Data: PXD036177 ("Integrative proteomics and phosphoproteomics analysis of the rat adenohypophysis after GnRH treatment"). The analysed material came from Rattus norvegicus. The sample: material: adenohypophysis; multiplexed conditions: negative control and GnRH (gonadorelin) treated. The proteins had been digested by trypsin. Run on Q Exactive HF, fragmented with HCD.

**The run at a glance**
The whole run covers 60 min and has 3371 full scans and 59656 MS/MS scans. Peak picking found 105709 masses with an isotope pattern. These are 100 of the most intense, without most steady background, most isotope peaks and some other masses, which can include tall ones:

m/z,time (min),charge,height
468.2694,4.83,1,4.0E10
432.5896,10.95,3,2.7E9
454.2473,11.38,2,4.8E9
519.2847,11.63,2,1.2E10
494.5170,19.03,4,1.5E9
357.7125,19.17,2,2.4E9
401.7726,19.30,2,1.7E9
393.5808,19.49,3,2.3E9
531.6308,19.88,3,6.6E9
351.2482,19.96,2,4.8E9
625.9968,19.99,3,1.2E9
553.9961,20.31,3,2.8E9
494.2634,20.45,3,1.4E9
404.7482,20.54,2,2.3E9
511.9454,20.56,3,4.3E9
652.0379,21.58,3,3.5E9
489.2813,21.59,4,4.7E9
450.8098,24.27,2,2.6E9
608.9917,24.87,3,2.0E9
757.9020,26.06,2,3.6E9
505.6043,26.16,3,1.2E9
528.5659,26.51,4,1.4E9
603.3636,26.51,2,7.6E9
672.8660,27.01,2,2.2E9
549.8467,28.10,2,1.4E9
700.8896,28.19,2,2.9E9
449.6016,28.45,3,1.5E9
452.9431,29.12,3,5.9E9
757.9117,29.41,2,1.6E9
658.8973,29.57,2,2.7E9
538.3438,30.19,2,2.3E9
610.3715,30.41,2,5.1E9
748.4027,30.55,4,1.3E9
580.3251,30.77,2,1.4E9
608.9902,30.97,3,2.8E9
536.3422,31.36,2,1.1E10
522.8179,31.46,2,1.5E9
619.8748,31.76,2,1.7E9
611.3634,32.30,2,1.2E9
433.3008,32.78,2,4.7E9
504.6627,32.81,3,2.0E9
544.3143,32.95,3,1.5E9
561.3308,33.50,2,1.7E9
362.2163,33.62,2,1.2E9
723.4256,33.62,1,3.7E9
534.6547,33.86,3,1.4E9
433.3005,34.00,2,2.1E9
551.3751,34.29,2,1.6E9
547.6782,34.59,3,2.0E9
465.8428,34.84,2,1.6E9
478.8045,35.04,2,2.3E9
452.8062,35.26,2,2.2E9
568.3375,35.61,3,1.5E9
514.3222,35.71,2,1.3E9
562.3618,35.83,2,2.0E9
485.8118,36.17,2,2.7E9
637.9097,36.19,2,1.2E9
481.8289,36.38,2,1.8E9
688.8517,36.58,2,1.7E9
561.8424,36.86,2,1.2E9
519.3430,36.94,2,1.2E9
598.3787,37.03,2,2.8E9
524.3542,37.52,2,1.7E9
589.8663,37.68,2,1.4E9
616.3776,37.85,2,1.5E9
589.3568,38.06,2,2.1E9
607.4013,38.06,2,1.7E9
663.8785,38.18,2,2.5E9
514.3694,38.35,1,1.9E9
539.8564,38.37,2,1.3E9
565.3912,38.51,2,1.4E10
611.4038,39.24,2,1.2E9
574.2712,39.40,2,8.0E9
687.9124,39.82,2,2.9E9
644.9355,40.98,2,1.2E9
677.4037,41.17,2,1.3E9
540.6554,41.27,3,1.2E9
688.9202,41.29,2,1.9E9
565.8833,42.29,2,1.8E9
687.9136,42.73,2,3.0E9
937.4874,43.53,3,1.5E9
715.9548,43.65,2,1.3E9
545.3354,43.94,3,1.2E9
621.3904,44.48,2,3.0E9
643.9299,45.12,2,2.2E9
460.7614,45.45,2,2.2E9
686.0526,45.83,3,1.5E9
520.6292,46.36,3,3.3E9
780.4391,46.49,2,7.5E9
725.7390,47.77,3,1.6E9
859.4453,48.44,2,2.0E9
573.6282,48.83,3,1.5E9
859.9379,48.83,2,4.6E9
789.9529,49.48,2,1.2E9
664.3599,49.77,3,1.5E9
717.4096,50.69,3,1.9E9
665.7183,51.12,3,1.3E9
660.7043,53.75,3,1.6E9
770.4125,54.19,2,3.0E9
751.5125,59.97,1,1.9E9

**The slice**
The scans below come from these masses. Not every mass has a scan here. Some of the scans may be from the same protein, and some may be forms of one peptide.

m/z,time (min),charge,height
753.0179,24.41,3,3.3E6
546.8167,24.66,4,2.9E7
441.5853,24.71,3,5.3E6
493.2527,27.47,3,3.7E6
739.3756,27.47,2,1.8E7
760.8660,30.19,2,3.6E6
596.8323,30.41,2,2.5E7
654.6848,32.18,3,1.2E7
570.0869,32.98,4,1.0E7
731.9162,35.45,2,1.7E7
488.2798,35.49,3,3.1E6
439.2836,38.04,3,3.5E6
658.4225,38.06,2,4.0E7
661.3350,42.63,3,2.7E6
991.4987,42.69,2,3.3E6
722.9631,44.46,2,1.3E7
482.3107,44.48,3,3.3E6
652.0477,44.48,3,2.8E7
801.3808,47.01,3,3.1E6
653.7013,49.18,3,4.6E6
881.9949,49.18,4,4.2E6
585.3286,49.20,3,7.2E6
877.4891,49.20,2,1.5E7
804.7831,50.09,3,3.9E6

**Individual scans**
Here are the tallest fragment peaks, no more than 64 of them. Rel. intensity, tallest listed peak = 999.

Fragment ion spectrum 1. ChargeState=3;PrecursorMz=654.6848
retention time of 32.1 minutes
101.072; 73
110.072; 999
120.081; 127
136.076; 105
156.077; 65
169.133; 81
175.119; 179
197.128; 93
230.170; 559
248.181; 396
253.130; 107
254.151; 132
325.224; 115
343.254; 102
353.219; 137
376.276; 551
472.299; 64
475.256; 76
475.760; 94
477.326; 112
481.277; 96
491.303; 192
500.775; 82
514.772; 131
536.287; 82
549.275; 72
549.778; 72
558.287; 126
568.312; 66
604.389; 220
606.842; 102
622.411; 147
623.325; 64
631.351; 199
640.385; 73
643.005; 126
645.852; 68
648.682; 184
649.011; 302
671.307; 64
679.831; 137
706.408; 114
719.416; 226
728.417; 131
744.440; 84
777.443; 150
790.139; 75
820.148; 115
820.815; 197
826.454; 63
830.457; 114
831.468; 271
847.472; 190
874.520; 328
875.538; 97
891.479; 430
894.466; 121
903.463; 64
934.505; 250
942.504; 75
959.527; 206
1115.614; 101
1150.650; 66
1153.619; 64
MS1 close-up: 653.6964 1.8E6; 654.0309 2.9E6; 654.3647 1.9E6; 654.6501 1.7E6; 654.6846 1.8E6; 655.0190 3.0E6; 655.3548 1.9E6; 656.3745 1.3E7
Proposed sequence: (tmt)-LEFSANHSQDLDK(tmt) (firm)
Labelled peaks:
376.276: y(1) +K(tmt)
491.303: y(2) +D
604.389: y(3) +L
719.416: y(4) +D
847.472: y(5) +Q
934.505: y(6) +S
536.287: y(7)²⁺ +H
343.254: b(1) +(tmt)-L
472.299: b(2) +E
706.408: b(4) +FS
777.443: b(5) +A
891.479: b(6) +N
514.772: b(7)²⁺ +H
558.287: b(8)²⁺ +S
679.831: b(10)²⁺ +QD
830.457: y(5)-NH3
549.275: b(8)-H2O²⁺
549.778: b(8)-NH3²⁺
648.682: precursor-H2O³⁺
649.011: precursor-NH3³⁺
101.072: immonium Q
110.072: immonium H
120.081: immonium F
230.170: intact tag

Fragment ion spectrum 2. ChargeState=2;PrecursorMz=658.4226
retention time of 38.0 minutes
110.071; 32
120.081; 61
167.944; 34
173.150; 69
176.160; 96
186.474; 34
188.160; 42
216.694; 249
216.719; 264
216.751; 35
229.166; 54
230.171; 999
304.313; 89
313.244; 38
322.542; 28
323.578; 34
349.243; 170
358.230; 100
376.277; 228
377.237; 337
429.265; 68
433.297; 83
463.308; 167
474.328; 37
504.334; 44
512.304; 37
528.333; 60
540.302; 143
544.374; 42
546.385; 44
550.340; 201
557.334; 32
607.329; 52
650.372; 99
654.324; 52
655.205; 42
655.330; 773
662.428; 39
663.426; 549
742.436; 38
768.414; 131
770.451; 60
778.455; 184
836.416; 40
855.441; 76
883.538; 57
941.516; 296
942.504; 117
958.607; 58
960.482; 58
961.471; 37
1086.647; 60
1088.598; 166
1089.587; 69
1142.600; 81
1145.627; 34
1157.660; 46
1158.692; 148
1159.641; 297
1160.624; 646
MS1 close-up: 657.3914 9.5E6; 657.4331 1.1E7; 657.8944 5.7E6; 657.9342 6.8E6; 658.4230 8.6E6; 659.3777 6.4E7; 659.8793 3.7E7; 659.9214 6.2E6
Proposed sequence: (tmt)-QAVELLGK(tmt) (good)
Labelled peaks:
376.277: y(1) +K(tmt)
433.297: y(2) +G
546.385: y(3) +L
958.607: y(7)
358.230: b(1) +(tmt)-Q
429.265: b(2) +A
528.333: b(3) +V
770.451: b(5) +EL
883.538: b(6) +L
230.171: intact tag

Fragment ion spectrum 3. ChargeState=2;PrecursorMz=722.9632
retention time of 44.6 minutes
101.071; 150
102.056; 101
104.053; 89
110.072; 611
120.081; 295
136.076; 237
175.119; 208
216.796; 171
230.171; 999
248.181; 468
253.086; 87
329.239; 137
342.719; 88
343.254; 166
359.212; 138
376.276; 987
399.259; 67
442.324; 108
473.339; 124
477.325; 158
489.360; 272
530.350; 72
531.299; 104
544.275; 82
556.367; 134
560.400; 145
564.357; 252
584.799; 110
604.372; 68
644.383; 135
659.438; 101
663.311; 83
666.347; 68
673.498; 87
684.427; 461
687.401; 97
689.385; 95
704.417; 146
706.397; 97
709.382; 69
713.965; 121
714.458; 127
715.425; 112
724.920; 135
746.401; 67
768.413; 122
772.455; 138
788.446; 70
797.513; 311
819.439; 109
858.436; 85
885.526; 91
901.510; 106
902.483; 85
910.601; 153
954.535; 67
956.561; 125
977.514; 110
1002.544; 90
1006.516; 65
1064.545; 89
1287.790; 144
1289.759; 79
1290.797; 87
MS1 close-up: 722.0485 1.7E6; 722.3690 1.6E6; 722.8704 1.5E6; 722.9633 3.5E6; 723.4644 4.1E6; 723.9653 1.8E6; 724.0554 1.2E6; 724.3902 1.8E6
Proposed sequence: (tmt)-ETALQLAIK(tmt) (firm)
Labelled peaks:
376.276: y(1) +K(tmt)
489.360: y(2) +I
560.400: y(3) +A
359.212: b(1) +(tmt)-E
531.299: b(3) +TA
644.383: b(4) +L
885.526: b(6) +QL
956.561: b(7) +A
101.071: immonium Q
102.056: immonium E
230.171: intact tag

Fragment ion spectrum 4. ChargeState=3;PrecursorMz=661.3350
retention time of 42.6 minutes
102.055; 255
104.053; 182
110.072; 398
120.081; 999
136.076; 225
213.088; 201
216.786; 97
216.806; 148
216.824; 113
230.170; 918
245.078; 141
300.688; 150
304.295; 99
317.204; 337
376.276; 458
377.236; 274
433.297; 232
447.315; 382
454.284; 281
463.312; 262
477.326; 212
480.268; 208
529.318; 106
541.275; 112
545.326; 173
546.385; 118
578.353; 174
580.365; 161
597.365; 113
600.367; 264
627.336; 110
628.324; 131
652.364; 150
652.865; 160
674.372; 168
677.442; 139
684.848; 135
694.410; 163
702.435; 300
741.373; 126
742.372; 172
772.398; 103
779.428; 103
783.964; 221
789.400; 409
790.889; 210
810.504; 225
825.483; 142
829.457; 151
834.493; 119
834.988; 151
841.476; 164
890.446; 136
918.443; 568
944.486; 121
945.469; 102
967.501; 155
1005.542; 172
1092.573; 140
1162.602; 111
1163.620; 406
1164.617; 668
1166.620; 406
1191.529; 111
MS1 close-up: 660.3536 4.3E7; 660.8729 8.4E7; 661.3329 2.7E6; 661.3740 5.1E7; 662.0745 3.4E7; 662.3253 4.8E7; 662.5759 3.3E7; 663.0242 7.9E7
Proposed sequence: (tmt)-AIDENNESTAC(cam)FLIR (good)
Labelled peaks:
779.428: y(6)
967.501: y(8) +ST
529.318: b(3) +(tmt)-AID
772.398: b(5) +EN
102.055: immonium E
120.081: immonium F
230.170: intact tag

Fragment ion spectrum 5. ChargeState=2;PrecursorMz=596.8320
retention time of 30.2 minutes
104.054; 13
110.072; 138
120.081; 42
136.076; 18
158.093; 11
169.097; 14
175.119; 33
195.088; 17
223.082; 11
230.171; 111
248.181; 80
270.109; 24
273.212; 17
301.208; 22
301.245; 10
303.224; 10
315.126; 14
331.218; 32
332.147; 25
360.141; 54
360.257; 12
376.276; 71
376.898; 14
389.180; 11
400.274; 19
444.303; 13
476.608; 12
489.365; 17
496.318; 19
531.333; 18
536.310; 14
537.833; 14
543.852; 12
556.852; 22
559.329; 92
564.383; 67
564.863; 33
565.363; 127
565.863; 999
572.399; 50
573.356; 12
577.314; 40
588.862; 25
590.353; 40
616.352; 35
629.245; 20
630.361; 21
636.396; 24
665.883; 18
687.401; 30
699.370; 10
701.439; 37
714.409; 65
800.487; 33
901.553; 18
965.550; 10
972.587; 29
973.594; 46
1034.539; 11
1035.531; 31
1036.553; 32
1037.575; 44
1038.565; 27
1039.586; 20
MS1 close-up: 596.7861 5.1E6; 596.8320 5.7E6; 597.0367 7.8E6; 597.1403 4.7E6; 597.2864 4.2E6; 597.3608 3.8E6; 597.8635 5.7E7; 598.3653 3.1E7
Proposed sequence: (tmt)-AVTDAIMSR (good)
Labelled peaks:
175.119: y(1) +R
577.314: y(5)
301.208: b(1) +(tmt)-A
400.274: b(2) +V
616.352: b(4) +TD
158.093: y(1)-NH3
273.212: a(1)
104.054: immonium M
230.171: intact tag

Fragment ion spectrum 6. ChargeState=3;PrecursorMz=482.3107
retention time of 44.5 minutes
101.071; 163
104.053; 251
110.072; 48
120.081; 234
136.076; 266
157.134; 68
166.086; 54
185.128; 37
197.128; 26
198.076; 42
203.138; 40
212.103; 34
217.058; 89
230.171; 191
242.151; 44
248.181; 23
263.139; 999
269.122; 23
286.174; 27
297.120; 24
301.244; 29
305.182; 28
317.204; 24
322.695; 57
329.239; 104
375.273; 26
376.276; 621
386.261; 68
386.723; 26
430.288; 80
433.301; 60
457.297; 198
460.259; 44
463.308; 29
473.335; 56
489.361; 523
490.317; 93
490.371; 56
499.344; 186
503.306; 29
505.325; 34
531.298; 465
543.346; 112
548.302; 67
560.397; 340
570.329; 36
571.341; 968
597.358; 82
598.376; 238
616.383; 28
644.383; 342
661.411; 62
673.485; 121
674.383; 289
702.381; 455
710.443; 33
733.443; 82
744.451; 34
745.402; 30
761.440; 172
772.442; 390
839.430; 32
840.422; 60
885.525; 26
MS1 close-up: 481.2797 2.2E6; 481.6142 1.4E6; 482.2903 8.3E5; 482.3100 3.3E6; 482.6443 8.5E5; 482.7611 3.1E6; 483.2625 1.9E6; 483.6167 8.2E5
The same neutral mass as scan 3, at another charge and at about the same time. Recurring here: scan 3's b(3), b(4), b(6), y(1), y(2) and y(3).
Proposed sequence: (tmt)-ETALQLAIK(tmt) (firm)
Labelled peaks:
376.276: y(1) +K(tmt)
489.361: y(2) +I
560.397: y(3) +A
673.485: y(4) +L
460.259: b(2) +(tmt)-ET
531.298: b(3) +A
644.383: b(4) +L
772.442: b(5) +Q
885.525: b(6) +L
503.306: a(3)
616.383: a(4)
744.451: a(5)
286.174: int. TAL
101.071: immonium Q
230.171: intact tag

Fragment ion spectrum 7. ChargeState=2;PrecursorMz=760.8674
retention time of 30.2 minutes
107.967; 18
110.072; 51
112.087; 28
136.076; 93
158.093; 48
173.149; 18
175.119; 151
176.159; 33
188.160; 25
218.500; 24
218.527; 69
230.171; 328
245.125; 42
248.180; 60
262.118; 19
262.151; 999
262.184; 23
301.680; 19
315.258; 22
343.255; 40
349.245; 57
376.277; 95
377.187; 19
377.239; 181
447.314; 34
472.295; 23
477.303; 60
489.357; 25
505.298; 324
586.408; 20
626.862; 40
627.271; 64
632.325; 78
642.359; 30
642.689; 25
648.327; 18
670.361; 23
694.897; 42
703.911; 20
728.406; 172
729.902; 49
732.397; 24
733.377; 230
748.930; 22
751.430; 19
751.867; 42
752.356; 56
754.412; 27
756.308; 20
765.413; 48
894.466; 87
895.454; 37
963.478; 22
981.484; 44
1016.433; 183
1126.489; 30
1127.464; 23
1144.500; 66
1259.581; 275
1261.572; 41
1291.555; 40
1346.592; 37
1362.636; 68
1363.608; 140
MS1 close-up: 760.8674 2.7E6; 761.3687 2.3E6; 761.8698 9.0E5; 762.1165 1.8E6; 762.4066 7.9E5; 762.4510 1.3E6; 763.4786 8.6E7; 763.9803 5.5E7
Proposed sequence: (tmt)-FQPYESYDSR (firm)
Labelled peaks:
175.119: y(1) +R
262.151: y(2) +S
627.271: y(5) +SYD
756.308: y(6) +E
1016.433: y(8) +PY
1144.500: y(9) +Q
377.239: b(1) +(tmt)-F
505.298: b(2) +Q
765.413: b(4) +PY
894.466: b(5) +E
981.484: b(6) +S
1259.581: b(8) +YD
158.093: y(1)-NH3
245.125: y(2)-NH3
1126.489: y(9)-H2O
1127.464: y(9)-NH3
963.478: b(6)-H2O
349.245: a(1)
477.303: a(2)
751.867: precursor-H2O²⁺
752.356: precursor-NH3²⁺
112.087: immonium R-NH3
136.076: immonium Y
230.171: intact tag

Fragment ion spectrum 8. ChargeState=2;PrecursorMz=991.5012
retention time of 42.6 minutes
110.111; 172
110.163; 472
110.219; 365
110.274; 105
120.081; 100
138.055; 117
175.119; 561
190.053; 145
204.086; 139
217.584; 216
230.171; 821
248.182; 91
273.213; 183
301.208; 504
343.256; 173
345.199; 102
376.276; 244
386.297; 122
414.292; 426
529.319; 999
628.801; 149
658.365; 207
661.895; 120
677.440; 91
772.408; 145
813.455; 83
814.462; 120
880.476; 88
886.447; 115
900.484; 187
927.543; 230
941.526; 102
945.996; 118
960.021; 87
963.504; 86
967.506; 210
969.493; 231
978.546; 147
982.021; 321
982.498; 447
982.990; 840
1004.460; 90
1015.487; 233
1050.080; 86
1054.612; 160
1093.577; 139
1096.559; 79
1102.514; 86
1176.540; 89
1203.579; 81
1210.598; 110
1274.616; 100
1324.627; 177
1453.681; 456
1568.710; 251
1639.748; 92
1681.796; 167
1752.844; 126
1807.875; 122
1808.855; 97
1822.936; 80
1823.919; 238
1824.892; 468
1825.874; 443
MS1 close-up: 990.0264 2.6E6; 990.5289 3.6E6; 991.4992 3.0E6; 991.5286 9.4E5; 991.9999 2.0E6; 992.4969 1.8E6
The same neutral mass as scan 4, at another charge and at about the same time. The peaks in common include scan 4's b(3), b(5) and y(8).
Proposed sequence: (tmt)-AIDENNESTAC(cam)FLIR (firm)
Labelled peaks:
175.119: y(1) +R
880.476: y(7)
967.506: y(8) +S
1096.559: y(9) +E
1210.598: y(10) +N
1324.627: y(11) +N
1453.681: y(12) +E
1568.710: y(13) +D
1681.796: y(14) +I
301.208: b(1) +(tmt)-A
414.292: b(2) +I
529.319: b(3) +D
658.365: b(4) +E
772.408: b(5) +N
886.447: b(6) +N
1015.487: b(7) +E
1102.514: b(8) +S
1203.579: b(9) +T
1274.616: b(10) +A
1807.875: b(14)
273.213: a(1)
386.297: a(2)
982.498: precursor-H2O²⁺
982.990: precursor-NH3²⁺
120.081: immonium F
230.171: intact tag

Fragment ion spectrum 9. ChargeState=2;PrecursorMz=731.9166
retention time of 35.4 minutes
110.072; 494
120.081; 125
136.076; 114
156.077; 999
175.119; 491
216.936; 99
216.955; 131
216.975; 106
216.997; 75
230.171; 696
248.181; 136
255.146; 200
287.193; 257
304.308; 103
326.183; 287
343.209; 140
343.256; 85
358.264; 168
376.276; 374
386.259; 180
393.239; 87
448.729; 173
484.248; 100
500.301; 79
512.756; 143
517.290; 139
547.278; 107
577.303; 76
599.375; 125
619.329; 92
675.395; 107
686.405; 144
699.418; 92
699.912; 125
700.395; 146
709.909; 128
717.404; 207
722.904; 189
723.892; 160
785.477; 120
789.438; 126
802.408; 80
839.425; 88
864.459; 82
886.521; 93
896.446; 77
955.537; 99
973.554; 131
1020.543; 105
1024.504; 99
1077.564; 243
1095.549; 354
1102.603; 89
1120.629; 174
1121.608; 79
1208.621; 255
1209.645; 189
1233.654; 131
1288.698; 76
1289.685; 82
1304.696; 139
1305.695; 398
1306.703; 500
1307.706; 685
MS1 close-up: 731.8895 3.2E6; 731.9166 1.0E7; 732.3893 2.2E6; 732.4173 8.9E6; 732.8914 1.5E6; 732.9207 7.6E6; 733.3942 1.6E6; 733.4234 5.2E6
Proposed sequence: (tmt)-GVGGVSVTSFPAR (firm)
Labelled peaks:
175.119: y(1) +R
343.209: y(3) +PA
577.303: y(5) +SF
864.459: y(8) +SVT
1020.543: y(10) +GV
1077.564: y(11) +G
287.193: b(1) +(tmt)-G
386.259: b(2) +V
500.301: b(4) +GG
599.375: b(5) +V
686.405: b(6) +S
785.477: b(7) +V
886.521: b(8) +T
973.554: b(9) +S
1120.629: b(10) +F
1288.698: b(12) +PA
326.183: y(3)-NH3
955.537: b(9)-H2O
1102.603: b(10)-H2O
358.264: a(2)
722.904: precursor-H2O²⁺
120.081: immonium F
230.171: intact tag

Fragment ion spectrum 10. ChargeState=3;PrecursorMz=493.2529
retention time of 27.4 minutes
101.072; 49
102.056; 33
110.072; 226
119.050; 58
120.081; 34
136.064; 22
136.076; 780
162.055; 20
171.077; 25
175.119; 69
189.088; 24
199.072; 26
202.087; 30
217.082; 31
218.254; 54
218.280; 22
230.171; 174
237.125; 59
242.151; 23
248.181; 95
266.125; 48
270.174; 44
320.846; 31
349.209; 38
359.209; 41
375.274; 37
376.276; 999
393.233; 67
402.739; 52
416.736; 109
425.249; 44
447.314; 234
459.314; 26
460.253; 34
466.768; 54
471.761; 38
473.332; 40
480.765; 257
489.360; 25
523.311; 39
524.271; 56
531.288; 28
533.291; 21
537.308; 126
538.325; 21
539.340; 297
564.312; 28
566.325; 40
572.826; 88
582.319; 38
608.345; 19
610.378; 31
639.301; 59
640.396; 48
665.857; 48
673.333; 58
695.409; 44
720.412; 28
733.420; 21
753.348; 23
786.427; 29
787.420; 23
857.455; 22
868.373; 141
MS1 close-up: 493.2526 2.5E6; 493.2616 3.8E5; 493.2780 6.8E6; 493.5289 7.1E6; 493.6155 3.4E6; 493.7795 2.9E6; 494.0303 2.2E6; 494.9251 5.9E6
Proposed sequence: (tmt)-YMDNDYAK(tmt) (firm)
Labelled peaks:
376.276: y(1) +K(tmt)
447.314: y(2) +A
610.378: y(3) +Y
393.233: b(1) +(tmt)-Y
524.271: b(2) +M
639.301: b(3) +D
753.348: b(4) +N
868.373: b(5) +D
136.076: immonium Y
230.171: intact tag

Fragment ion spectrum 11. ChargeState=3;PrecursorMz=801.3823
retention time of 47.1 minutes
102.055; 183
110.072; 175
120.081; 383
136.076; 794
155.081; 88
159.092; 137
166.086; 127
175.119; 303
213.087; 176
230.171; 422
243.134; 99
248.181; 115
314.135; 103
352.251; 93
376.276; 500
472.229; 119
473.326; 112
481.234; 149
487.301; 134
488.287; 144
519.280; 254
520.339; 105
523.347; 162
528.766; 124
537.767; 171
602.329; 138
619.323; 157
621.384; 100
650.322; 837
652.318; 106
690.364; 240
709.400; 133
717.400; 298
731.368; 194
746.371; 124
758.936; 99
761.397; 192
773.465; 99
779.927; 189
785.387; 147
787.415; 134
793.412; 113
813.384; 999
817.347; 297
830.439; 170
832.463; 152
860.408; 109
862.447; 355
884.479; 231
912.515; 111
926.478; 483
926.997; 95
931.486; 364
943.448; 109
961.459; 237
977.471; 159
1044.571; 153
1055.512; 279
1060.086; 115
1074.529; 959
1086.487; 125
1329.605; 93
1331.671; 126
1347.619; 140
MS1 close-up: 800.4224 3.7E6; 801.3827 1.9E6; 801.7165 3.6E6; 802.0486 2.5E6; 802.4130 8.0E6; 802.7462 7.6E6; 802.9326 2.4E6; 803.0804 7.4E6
Proposed sequence: (tmt)-ASMMYLEN(deam)GTPDTAAMALER (good)
Labelled peaks:
175.119: y(1) +R
488.287: y(4) +ALE
619.323: y(5) +M
690.364: y(6) +A
761.397: y(7) +A
862.447: y(8) +T
977.471: y(9) +D
1074.529: y(10) +P
537.767: y(10)²⁺
1347.619: y(13) +N(deam)GT
519.280: b(3) +(tmt)-ASM
650.322: b(4) +M
813.384: b(5) +Y
926.478: b(6) +L
1055.512: b(7) +E
528.766: y(10)-H2O²⁺
1329.605: y(13)-H2O
785.387: a(5)
213.087: int. PD
243.134: int. LE
314.135: int. TPD
102.055: immonium E
136.076: immonium Y
230.171: intact tag

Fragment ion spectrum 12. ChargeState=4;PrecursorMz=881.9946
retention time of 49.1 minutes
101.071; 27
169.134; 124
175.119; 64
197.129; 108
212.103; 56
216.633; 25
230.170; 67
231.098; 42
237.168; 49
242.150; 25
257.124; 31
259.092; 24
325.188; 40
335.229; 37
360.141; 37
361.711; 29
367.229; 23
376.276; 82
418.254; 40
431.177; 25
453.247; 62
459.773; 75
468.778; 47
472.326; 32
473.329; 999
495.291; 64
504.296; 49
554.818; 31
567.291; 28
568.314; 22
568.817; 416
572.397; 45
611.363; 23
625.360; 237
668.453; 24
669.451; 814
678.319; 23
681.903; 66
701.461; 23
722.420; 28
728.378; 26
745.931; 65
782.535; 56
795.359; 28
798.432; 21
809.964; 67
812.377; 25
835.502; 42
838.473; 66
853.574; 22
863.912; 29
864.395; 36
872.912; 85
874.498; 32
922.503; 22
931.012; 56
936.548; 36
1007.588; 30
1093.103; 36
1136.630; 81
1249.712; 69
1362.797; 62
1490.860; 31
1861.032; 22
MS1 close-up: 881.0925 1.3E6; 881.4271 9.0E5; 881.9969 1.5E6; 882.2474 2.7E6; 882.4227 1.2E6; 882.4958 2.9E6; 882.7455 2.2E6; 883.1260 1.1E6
Proposed sequence: (tmt)-HGLANLTAELLQQGANPNLQTEEALPVPK(tmt) (firm)
Labelled peaks:
376.276: y(1) +K(tmt)
473.329: y(2) +P
237.168: y(2)²⁺
572.397: y(3) +V
669.451: y(4) +P
335.229: y(4)²⁺
782.535: y(5) +L
853.574: y(6) +A
367.229: b(1) +(tmt)-H
722.420: b(5)
361.711: b(5)²⁺
835.502: b(6) +L
418.254: b(6)²⁺
936.548: b(7) +T
468.778: b(7)²⁺
1007.588: b(8) +A
504.296: b(8)²⁺
1136.630: b(9) +E
568.817: b(9)²⁺
1249.712: b(10) +L
625.360: b(10)²⁺
1362.797: b(11) +L
681.903: b(11)²⁺
1490.860: b(12) +Q
745.931: b(12)²⁺
809.964: b(13)²⁺ +Q
838.473: b(14)²⁺ +G
1861.032: b(16) +AN
931.012: b(16)²⁺
1093.103: b(19)²⁺ +PNL
459.773: b(7)-H2O²⁺
495.291: b(8)-H2O²⁺
922.503: b(16)-NH3²⁺
169.134: int. PV-CO
197.129: int. PV
212.103: int. NP
231.098: int. TE
242.150: int. LQ
257.124: int. QQ
259.092: int. EE
325.188: int. PNL
360.141: int. TEE
431.177: int. TEEA
453.247: int. PNLQ
101.071: immonium Q
230.170: intact tag

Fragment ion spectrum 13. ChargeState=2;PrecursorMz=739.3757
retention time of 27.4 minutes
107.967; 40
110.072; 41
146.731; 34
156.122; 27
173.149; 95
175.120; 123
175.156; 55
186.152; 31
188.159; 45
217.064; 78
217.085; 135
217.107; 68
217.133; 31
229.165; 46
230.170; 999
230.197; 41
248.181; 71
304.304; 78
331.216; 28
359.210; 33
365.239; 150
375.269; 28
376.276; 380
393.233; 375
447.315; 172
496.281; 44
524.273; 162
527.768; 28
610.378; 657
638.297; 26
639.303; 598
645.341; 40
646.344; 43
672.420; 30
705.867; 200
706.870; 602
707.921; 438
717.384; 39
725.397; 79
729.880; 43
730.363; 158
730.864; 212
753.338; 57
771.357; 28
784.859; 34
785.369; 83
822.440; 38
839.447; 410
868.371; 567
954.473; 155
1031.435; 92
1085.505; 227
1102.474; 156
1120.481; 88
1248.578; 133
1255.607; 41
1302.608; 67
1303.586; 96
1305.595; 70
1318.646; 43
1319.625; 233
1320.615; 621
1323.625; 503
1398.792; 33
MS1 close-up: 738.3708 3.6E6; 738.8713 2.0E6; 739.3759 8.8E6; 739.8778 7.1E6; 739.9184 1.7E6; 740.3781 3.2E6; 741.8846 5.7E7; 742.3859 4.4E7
Same neutral mass as scan 10, in a different charge state and at about the same time. Recurring here: that scan's b(1), b(2), b(3), b(4), b(5), y(1), y(2) and y(3).
Proposed sequence: (tmt)-YMDNDYAK(tmt) (firm)
Labelled peaks:
376.276: y(1) +K(tmt)
447.315: y(2) +A
610.378: y(3) +Y
725.397: y(4) +D
839.447: y(5) +N
954.473: y(6) +D
1085.505: y(7) +M
393.233: b(1) +(tmt)-Y
524.273: b(2) +M
639.303: b(3) +D
753.338: b(4) +N
868.371: b(5) +D
1031.435: b(6) +Y
1102.474: b(7) +A
365.239: a(1)
496.281: a(2)
730.363: precursor-H2O²⁺
730.864: precursor-NH3²⁺
230.170: intact tag

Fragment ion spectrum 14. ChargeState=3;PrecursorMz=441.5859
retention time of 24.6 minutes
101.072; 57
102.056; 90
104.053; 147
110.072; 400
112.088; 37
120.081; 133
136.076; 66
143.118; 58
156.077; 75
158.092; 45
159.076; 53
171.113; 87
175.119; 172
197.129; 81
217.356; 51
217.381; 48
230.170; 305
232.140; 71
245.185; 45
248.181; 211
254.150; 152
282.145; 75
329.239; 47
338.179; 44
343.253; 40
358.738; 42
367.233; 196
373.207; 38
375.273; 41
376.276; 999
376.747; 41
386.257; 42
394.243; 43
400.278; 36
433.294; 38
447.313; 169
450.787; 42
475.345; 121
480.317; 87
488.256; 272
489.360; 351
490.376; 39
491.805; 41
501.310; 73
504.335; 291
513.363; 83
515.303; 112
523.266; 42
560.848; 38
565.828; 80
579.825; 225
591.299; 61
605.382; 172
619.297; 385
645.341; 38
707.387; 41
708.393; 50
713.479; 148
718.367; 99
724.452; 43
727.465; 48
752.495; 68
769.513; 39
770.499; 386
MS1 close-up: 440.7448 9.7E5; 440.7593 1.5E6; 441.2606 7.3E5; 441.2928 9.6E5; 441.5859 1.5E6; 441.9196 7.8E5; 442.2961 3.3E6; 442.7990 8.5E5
Proposed sequence: (tmt)-EEMVTGAK(tmt) (firm)
Labelled peaks:
376.276: y(1) +K(tmt)
447.313: y(2) +A
504.335: y(3) +G
605.382: y(4) +T
488.256: b(2) +(tmt)-EE
619.297: b(3) +M
718.367: b(4) +V
591.299: a(3)
102.056: immonium E
104.053: immonium M
230.170: intact tag

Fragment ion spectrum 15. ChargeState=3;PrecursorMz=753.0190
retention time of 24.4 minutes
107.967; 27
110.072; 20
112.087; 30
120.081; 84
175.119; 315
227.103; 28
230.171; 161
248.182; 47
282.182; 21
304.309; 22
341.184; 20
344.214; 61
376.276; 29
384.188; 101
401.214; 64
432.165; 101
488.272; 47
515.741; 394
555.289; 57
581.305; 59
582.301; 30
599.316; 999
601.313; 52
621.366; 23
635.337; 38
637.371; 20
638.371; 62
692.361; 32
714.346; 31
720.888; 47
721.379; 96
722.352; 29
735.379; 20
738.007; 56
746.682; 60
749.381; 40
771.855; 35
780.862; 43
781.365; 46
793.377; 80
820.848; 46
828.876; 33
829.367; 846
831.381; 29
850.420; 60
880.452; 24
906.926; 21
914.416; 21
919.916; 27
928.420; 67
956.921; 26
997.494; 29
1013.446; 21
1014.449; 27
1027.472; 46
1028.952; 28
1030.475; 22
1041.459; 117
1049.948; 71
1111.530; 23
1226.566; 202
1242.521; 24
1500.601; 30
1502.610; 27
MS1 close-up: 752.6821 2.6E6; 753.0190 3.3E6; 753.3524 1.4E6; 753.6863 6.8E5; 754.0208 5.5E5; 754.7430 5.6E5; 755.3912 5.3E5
Proposed sequence: (tmt)-NGSFGGTFNDC(cam)RDPTPER picked at isotope +1 (firm)
Labelled peaks:
175.119: y(1) +R
401.214: y(3) +PE
599.316: y(5) +PT
714.346: y(6) +D
1030.475: y(8) +C(cam)R
515.741: y(8)²⁺
956.921: y(17)²⁺
344.214: b(1) +(tmt)-N
488.272: b(3) +GS
635.337: b(4) +F
692.361: b(5) +G
749.381: b(6) +G
850.420: b(7) +T
997.494: b(8) +F
1111.530: b(9) +N
1226.566: b(10) +D
771.855: b(12)²⁺ +C(cam)R
829.367: b(13)²⁺ +D
928.420: b(15)²⁺ +PT
1041.459: b(17)²⁺ +PE
384.188: y(3)-NH3
581.305: y(5)-H2O
1013.446: y(8)-NH3
1242.521: y(10)-NH3
820.848: b(13)-NH3²⁺
919.916: b(15)-NH3²⁺
746.682: precursor-H2O³⁺
227.103: int. PE
432.165: int. DC(cam)R
112.087: immonium R-NH3
120.081: immonium F
230.171: intact tag
1014.449: y(8)-NH3 13C

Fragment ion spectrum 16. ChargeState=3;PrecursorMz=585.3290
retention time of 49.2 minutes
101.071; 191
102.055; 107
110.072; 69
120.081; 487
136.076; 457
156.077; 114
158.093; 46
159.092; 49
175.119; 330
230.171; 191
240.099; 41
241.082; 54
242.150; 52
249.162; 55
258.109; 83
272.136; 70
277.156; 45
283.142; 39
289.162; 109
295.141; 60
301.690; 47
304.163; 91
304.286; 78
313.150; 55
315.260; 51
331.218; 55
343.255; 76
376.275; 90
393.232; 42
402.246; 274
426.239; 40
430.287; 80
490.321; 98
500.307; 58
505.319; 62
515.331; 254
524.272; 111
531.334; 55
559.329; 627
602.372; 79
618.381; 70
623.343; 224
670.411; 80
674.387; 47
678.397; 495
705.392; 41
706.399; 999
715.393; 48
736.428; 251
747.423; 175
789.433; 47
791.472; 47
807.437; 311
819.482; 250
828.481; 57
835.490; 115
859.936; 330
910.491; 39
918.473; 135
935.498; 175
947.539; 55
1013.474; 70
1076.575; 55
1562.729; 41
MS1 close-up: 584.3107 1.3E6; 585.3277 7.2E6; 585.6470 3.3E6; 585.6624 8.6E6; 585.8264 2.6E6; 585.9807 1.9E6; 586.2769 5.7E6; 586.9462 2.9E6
Proposed sequence: (tmt)-TVEFLQEYIINR (firm)
Labelled peaks:
175.119: y(1) +R
289.162: y(2) +N
402.246: y(3) +I
515.331: y(4) +I
678.397: y(5) +Y
807.437: y(6) +E
935.498: y(7) +Q
331.218: b(1) +(tmt)-T
430.287: b(2) +V
559.329: b(3) +E
706.399: b(4) +F
819.482: b(5) +L
947.539: b(6) +Q
1076.575: b(7) +E
158.093: y(1)-NH3
272.136: y(2)-NH3
789.433: y(6)-H2O
918.473: y(7)-NH3
531.334: a(3)
240.099: int. QE-H2O
242.150: int. LQ
249.162: int. YI-CO
258.109: int. QE
277.156: int. YI
101.071: immonium Q
102.055: immonium E
120.081: immonium F
136.076: immonium Y
230.171: intact tag

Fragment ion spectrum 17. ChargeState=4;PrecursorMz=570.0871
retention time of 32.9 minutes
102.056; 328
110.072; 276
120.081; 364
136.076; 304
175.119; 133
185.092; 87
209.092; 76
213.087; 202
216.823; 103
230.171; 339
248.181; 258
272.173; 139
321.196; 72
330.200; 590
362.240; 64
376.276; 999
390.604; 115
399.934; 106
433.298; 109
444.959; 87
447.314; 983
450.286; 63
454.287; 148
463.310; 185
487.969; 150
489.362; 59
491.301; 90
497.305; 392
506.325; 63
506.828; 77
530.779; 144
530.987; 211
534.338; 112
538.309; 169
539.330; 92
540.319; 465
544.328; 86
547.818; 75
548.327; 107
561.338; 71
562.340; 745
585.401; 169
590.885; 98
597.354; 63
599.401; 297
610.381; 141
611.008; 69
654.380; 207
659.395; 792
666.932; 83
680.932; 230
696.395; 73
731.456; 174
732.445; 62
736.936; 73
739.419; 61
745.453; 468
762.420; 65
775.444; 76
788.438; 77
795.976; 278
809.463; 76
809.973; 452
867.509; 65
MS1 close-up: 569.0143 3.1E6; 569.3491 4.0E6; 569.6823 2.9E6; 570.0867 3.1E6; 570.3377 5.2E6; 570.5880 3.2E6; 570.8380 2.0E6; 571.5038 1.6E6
Proposed sequence: (tmt)-RK(tmt)PFPLYEEPDAK(tmt) (firm)
Labelled peaks:
376.276: y(1) +K(tmt)
447.314: y(2) +A
562.340: y(3) +D
659.395: y(4) +P
330.200: y(4)²⁺
788.438: y(5) +E
362.240: b(5)³⁺
599.401: b(6)²⁺ +L
399.934: b(6)³⁺
680.932: b(7)²⁺ +Y
454.287: b(7)³⁺
745.453: b(8)²⁺ +E
497.305: b(8)³⁺
809.973: b(9)²⁺ +E
540.319: b(9)³⁺
611.008: b(11)³⁺ +PD
544.328: y(3)-H2O
321.196: y(4)-H2O²⁺
534.338: b(5)-NH3²⁺
590.885: b(6)-NH3²⁺
736.936: b(8)-NH3²⁺
185.092: int. PD-CO
213.087: int. PD
102.056: immonium E
120.081: immonium F
136.076: immonium Y
230.171: intact tag

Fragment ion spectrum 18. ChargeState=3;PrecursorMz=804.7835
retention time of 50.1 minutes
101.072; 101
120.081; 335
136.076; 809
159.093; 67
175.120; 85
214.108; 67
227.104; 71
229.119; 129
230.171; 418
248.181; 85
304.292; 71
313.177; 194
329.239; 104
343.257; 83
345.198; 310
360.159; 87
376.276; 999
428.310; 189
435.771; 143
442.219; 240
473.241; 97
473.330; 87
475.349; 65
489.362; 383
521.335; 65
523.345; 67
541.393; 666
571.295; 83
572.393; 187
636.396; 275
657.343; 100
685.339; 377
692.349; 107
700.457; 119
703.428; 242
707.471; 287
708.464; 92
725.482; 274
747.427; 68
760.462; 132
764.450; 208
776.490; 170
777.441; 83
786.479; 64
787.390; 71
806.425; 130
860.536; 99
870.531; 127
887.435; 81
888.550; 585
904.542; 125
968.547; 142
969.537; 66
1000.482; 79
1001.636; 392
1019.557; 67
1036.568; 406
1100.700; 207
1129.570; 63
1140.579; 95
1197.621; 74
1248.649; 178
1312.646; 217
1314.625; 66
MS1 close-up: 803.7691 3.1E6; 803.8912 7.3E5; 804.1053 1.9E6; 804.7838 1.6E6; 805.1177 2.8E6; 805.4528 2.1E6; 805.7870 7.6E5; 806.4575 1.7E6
Proposed sequence: (tmt)-VVLPSYLVN(deam)GGDGFQM(ox)IK(tmt) (firm)
Labelled peaks:
376.276: y(1) +K(tmt)
489.362: y(2) +I
636.396: y(3) +M(ox)
764.450: y(4) +Q
968.547: y(6) +GF
1197.621: y(9) +GGD
1312.646: y(10) +N(deam)
329.239: b(1) +(tmt)-V
428.310: b(2) +V
541.393: b(3) +L
725.482: b(5) +PS
888.550: b(6) +Y
1001.636: b(7) +L
1100.700: b(8) +V
700.457: y(4)-CH4SO
747.427: y(4)-NH3
1248.649: y(10)-CH4SO
707.471: b(5)-H2O
870.531: b(6)-H2O
101.072: immonium Q
120.081: immonium F
136.076: immonium Y
230.171: intact tag

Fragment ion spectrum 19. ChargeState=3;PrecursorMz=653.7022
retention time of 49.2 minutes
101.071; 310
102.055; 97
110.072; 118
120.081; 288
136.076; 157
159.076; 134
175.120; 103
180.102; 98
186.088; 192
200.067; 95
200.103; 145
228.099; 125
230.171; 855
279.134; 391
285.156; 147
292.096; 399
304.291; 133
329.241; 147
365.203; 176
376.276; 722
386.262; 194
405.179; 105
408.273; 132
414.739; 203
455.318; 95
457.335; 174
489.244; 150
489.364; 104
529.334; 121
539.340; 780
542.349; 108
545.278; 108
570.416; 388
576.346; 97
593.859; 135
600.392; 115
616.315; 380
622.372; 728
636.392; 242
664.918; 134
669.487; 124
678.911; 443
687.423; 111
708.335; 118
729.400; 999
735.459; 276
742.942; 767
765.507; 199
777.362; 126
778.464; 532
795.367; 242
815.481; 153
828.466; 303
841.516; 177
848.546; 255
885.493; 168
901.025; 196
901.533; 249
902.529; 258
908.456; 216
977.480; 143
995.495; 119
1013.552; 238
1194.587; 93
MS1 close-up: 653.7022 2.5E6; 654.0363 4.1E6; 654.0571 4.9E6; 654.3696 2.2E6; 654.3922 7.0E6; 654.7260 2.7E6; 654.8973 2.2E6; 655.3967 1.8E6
Proposed sequence: (tmt)-EDFSSLSAQLLYK(tmt) (firm)
Labelled peaks:
376.276: y(1) +K(tmt)
539.340: y(2) +Y
765.507: y(4) +LL
708.335: b(4)
795.367: b(5) +S
908.456: b(6) +L
995.495: b(7) +S
1194.587: b(9) +AQ
777.362: b(5)-H2O
977.480: b(7)-H2O
101.071: immonium Q
102.055: immonium E
120.081: immonium F
136.076: immonium Y
230.171: intact tag

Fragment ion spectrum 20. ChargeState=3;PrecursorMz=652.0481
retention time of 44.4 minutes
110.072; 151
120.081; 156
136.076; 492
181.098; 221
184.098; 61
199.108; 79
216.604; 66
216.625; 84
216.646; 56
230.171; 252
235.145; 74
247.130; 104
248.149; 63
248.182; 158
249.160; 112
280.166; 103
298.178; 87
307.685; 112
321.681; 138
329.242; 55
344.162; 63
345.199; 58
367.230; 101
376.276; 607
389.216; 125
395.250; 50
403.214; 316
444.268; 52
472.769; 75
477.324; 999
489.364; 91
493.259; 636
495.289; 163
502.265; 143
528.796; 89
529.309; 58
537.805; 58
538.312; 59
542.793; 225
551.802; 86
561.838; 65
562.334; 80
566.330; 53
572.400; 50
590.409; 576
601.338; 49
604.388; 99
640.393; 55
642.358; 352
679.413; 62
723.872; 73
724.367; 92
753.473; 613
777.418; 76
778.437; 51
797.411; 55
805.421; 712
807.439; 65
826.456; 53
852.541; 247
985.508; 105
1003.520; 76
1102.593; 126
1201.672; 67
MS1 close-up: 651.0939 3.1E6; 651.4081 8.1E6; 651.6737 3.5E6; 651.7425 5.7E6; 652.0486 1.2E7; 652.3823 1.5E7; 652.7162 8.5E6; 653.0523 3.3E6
Proposed sequence: (tmt)-HQFYPTVVYLTK(tmt) (firm)
Labelled peaks:
376.276: y(1) +K(tmt)
477.324: y(2) +T
590.409: y(3) +L
753.473: y(4) +Y
852.541: y(5) +V
367.230: b(1) +(tmt)-H
495.289: b(2) +Q
248.149: b(2)²⁺
642.358: b(3) +F
321.681: b(3)²⁺
805.421: b(4) +Y
403.214: b(4)²⁺
1003.520: b(6) +PT
502.265: b(6)²⁺
1102.593: b(7) +V
551.802: b(7)²⁺
601.338: b(8)²⁺ +V
572.400: y(3)-H2O
985.508: b(6)-H2O
493.259: b(6)-H2O²⁺
542.793: b(7)-H2O²⁺
181.098: int. PT-H2O
199.108: int. PT
280.166: int. PTV-H2O
298.178: int. PTV
110.072: immonium H
120.081: immonium F
136.076: immonium Y
230.171: intact tag

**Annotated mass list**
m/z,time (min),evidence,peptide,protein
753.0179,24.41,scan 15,(tmt)-NGSFGGTFNDC(cam)RDPTPER picked at isotope +1,Akap8
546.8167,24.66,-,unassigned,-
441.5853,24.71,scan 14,(tmt)-EEMVTGAK(tmt),Syvn1
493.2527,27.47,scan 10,(tmt)-YMDNDYAK(tmt),Napg
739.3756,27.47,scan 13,(tmt)-YMDNDYAK(tmt),Napg
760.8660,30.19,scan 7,(tmt)-FQPYESYDSR,Akap8
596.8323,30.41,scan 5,(tmt)-AVTDAIMSR,Syvn1
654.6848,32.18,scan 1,(tmt)-LEFSANHSQDLDK(tmt),Nif3l1
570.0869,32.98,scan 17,(tmt)-RK(tmt)PFPLYEEPDAK(tmt),Akap8
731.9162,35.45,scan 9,(tmt)-GVGGVSVTSFPAR,Nif3l1
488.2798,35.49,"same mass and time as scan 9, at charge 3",(tmt)-GVGGVSVTSFPAR,Nif3l1
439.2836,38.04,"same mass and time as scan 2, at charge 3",(tmt)-QAVELLGK(tmt),Napg
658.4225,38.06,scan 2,(tmt)-QAVELLGK(tmt),Napg
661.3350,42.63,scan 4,(tmt)-AIDENNESTAC(cam)FLIR,Ankfy1
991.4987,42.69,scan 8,(tmt)-AIDENNESTAC(cam)FLIR,Ankfy1
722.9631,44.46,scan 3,(tmt)-ETALQLAIK(tmt),Ankfy1
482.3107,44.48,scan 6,(tmt)-ETALQLAIK(tmt),Ankfy1
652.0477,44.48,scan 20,(tmt)-HQFYPTVVYLTK(tmt),Syvn1
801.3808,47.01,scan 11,(tmt)-ASMMYLEN(deam)GTPDTAAMALER,Napg
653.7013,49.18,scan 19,(tmt)-EDFSSLSAQLLYK(tmt),Ankfy1
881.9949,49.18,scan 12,(tmt)-HGLANLTAELLQQGANPNLQTEEALPVPK(tmt),Ankfy1
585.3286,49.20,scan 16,(tmt)-TVEFLQEYIINR,Akap8
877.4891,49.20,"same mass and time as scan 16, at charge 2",(tmt)-TVEFLQEYIINR,Akap8
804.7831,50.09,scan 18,(tmt)-VVLPSYLVN(deam)GGDGFQM(ox)IK(tmt),Nt5e

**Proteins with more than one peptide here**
- Scans 1 and 9: 2 peptides of NIF3-like protein 1 (Nif3l1, Q4V7D6). These scans cover residues 168-180 and 187-199 of its 376 residues.
- Scans 2, 10, 11 and 13: 3 peptides of Gamma-soluble NSF attachment protein (Napg, A6IXL2). These scans cover residues 101-120, 152-159 and 261-268 of its 312 residues.
- Scans 3, 4, 6, 8, 12 and 19: 4 peptides of Ankyrin repeat and FYVE domain containing 1 (Ankfy1, A0A8I5Y6Q8). These scans cover residues 210-222, 511-539, 666-674 and 742-756 of its 1179 residues.
- Scans 5, 14 and 20: 3 peptides of E3 ubiquitin-protein ligase synoviolin (Syvn1, A6HZC0). These scans cover residues 27-38, 273-281 and 323-330 of its 639 residues.
- Scans 7, 15, 16 and 17: 4 peptides of A-kinase anchor protein 8 (Akap8, Q63014). These scans cover residues 128-137, 163-180, 303-315 and 427-438 of its 687 residues.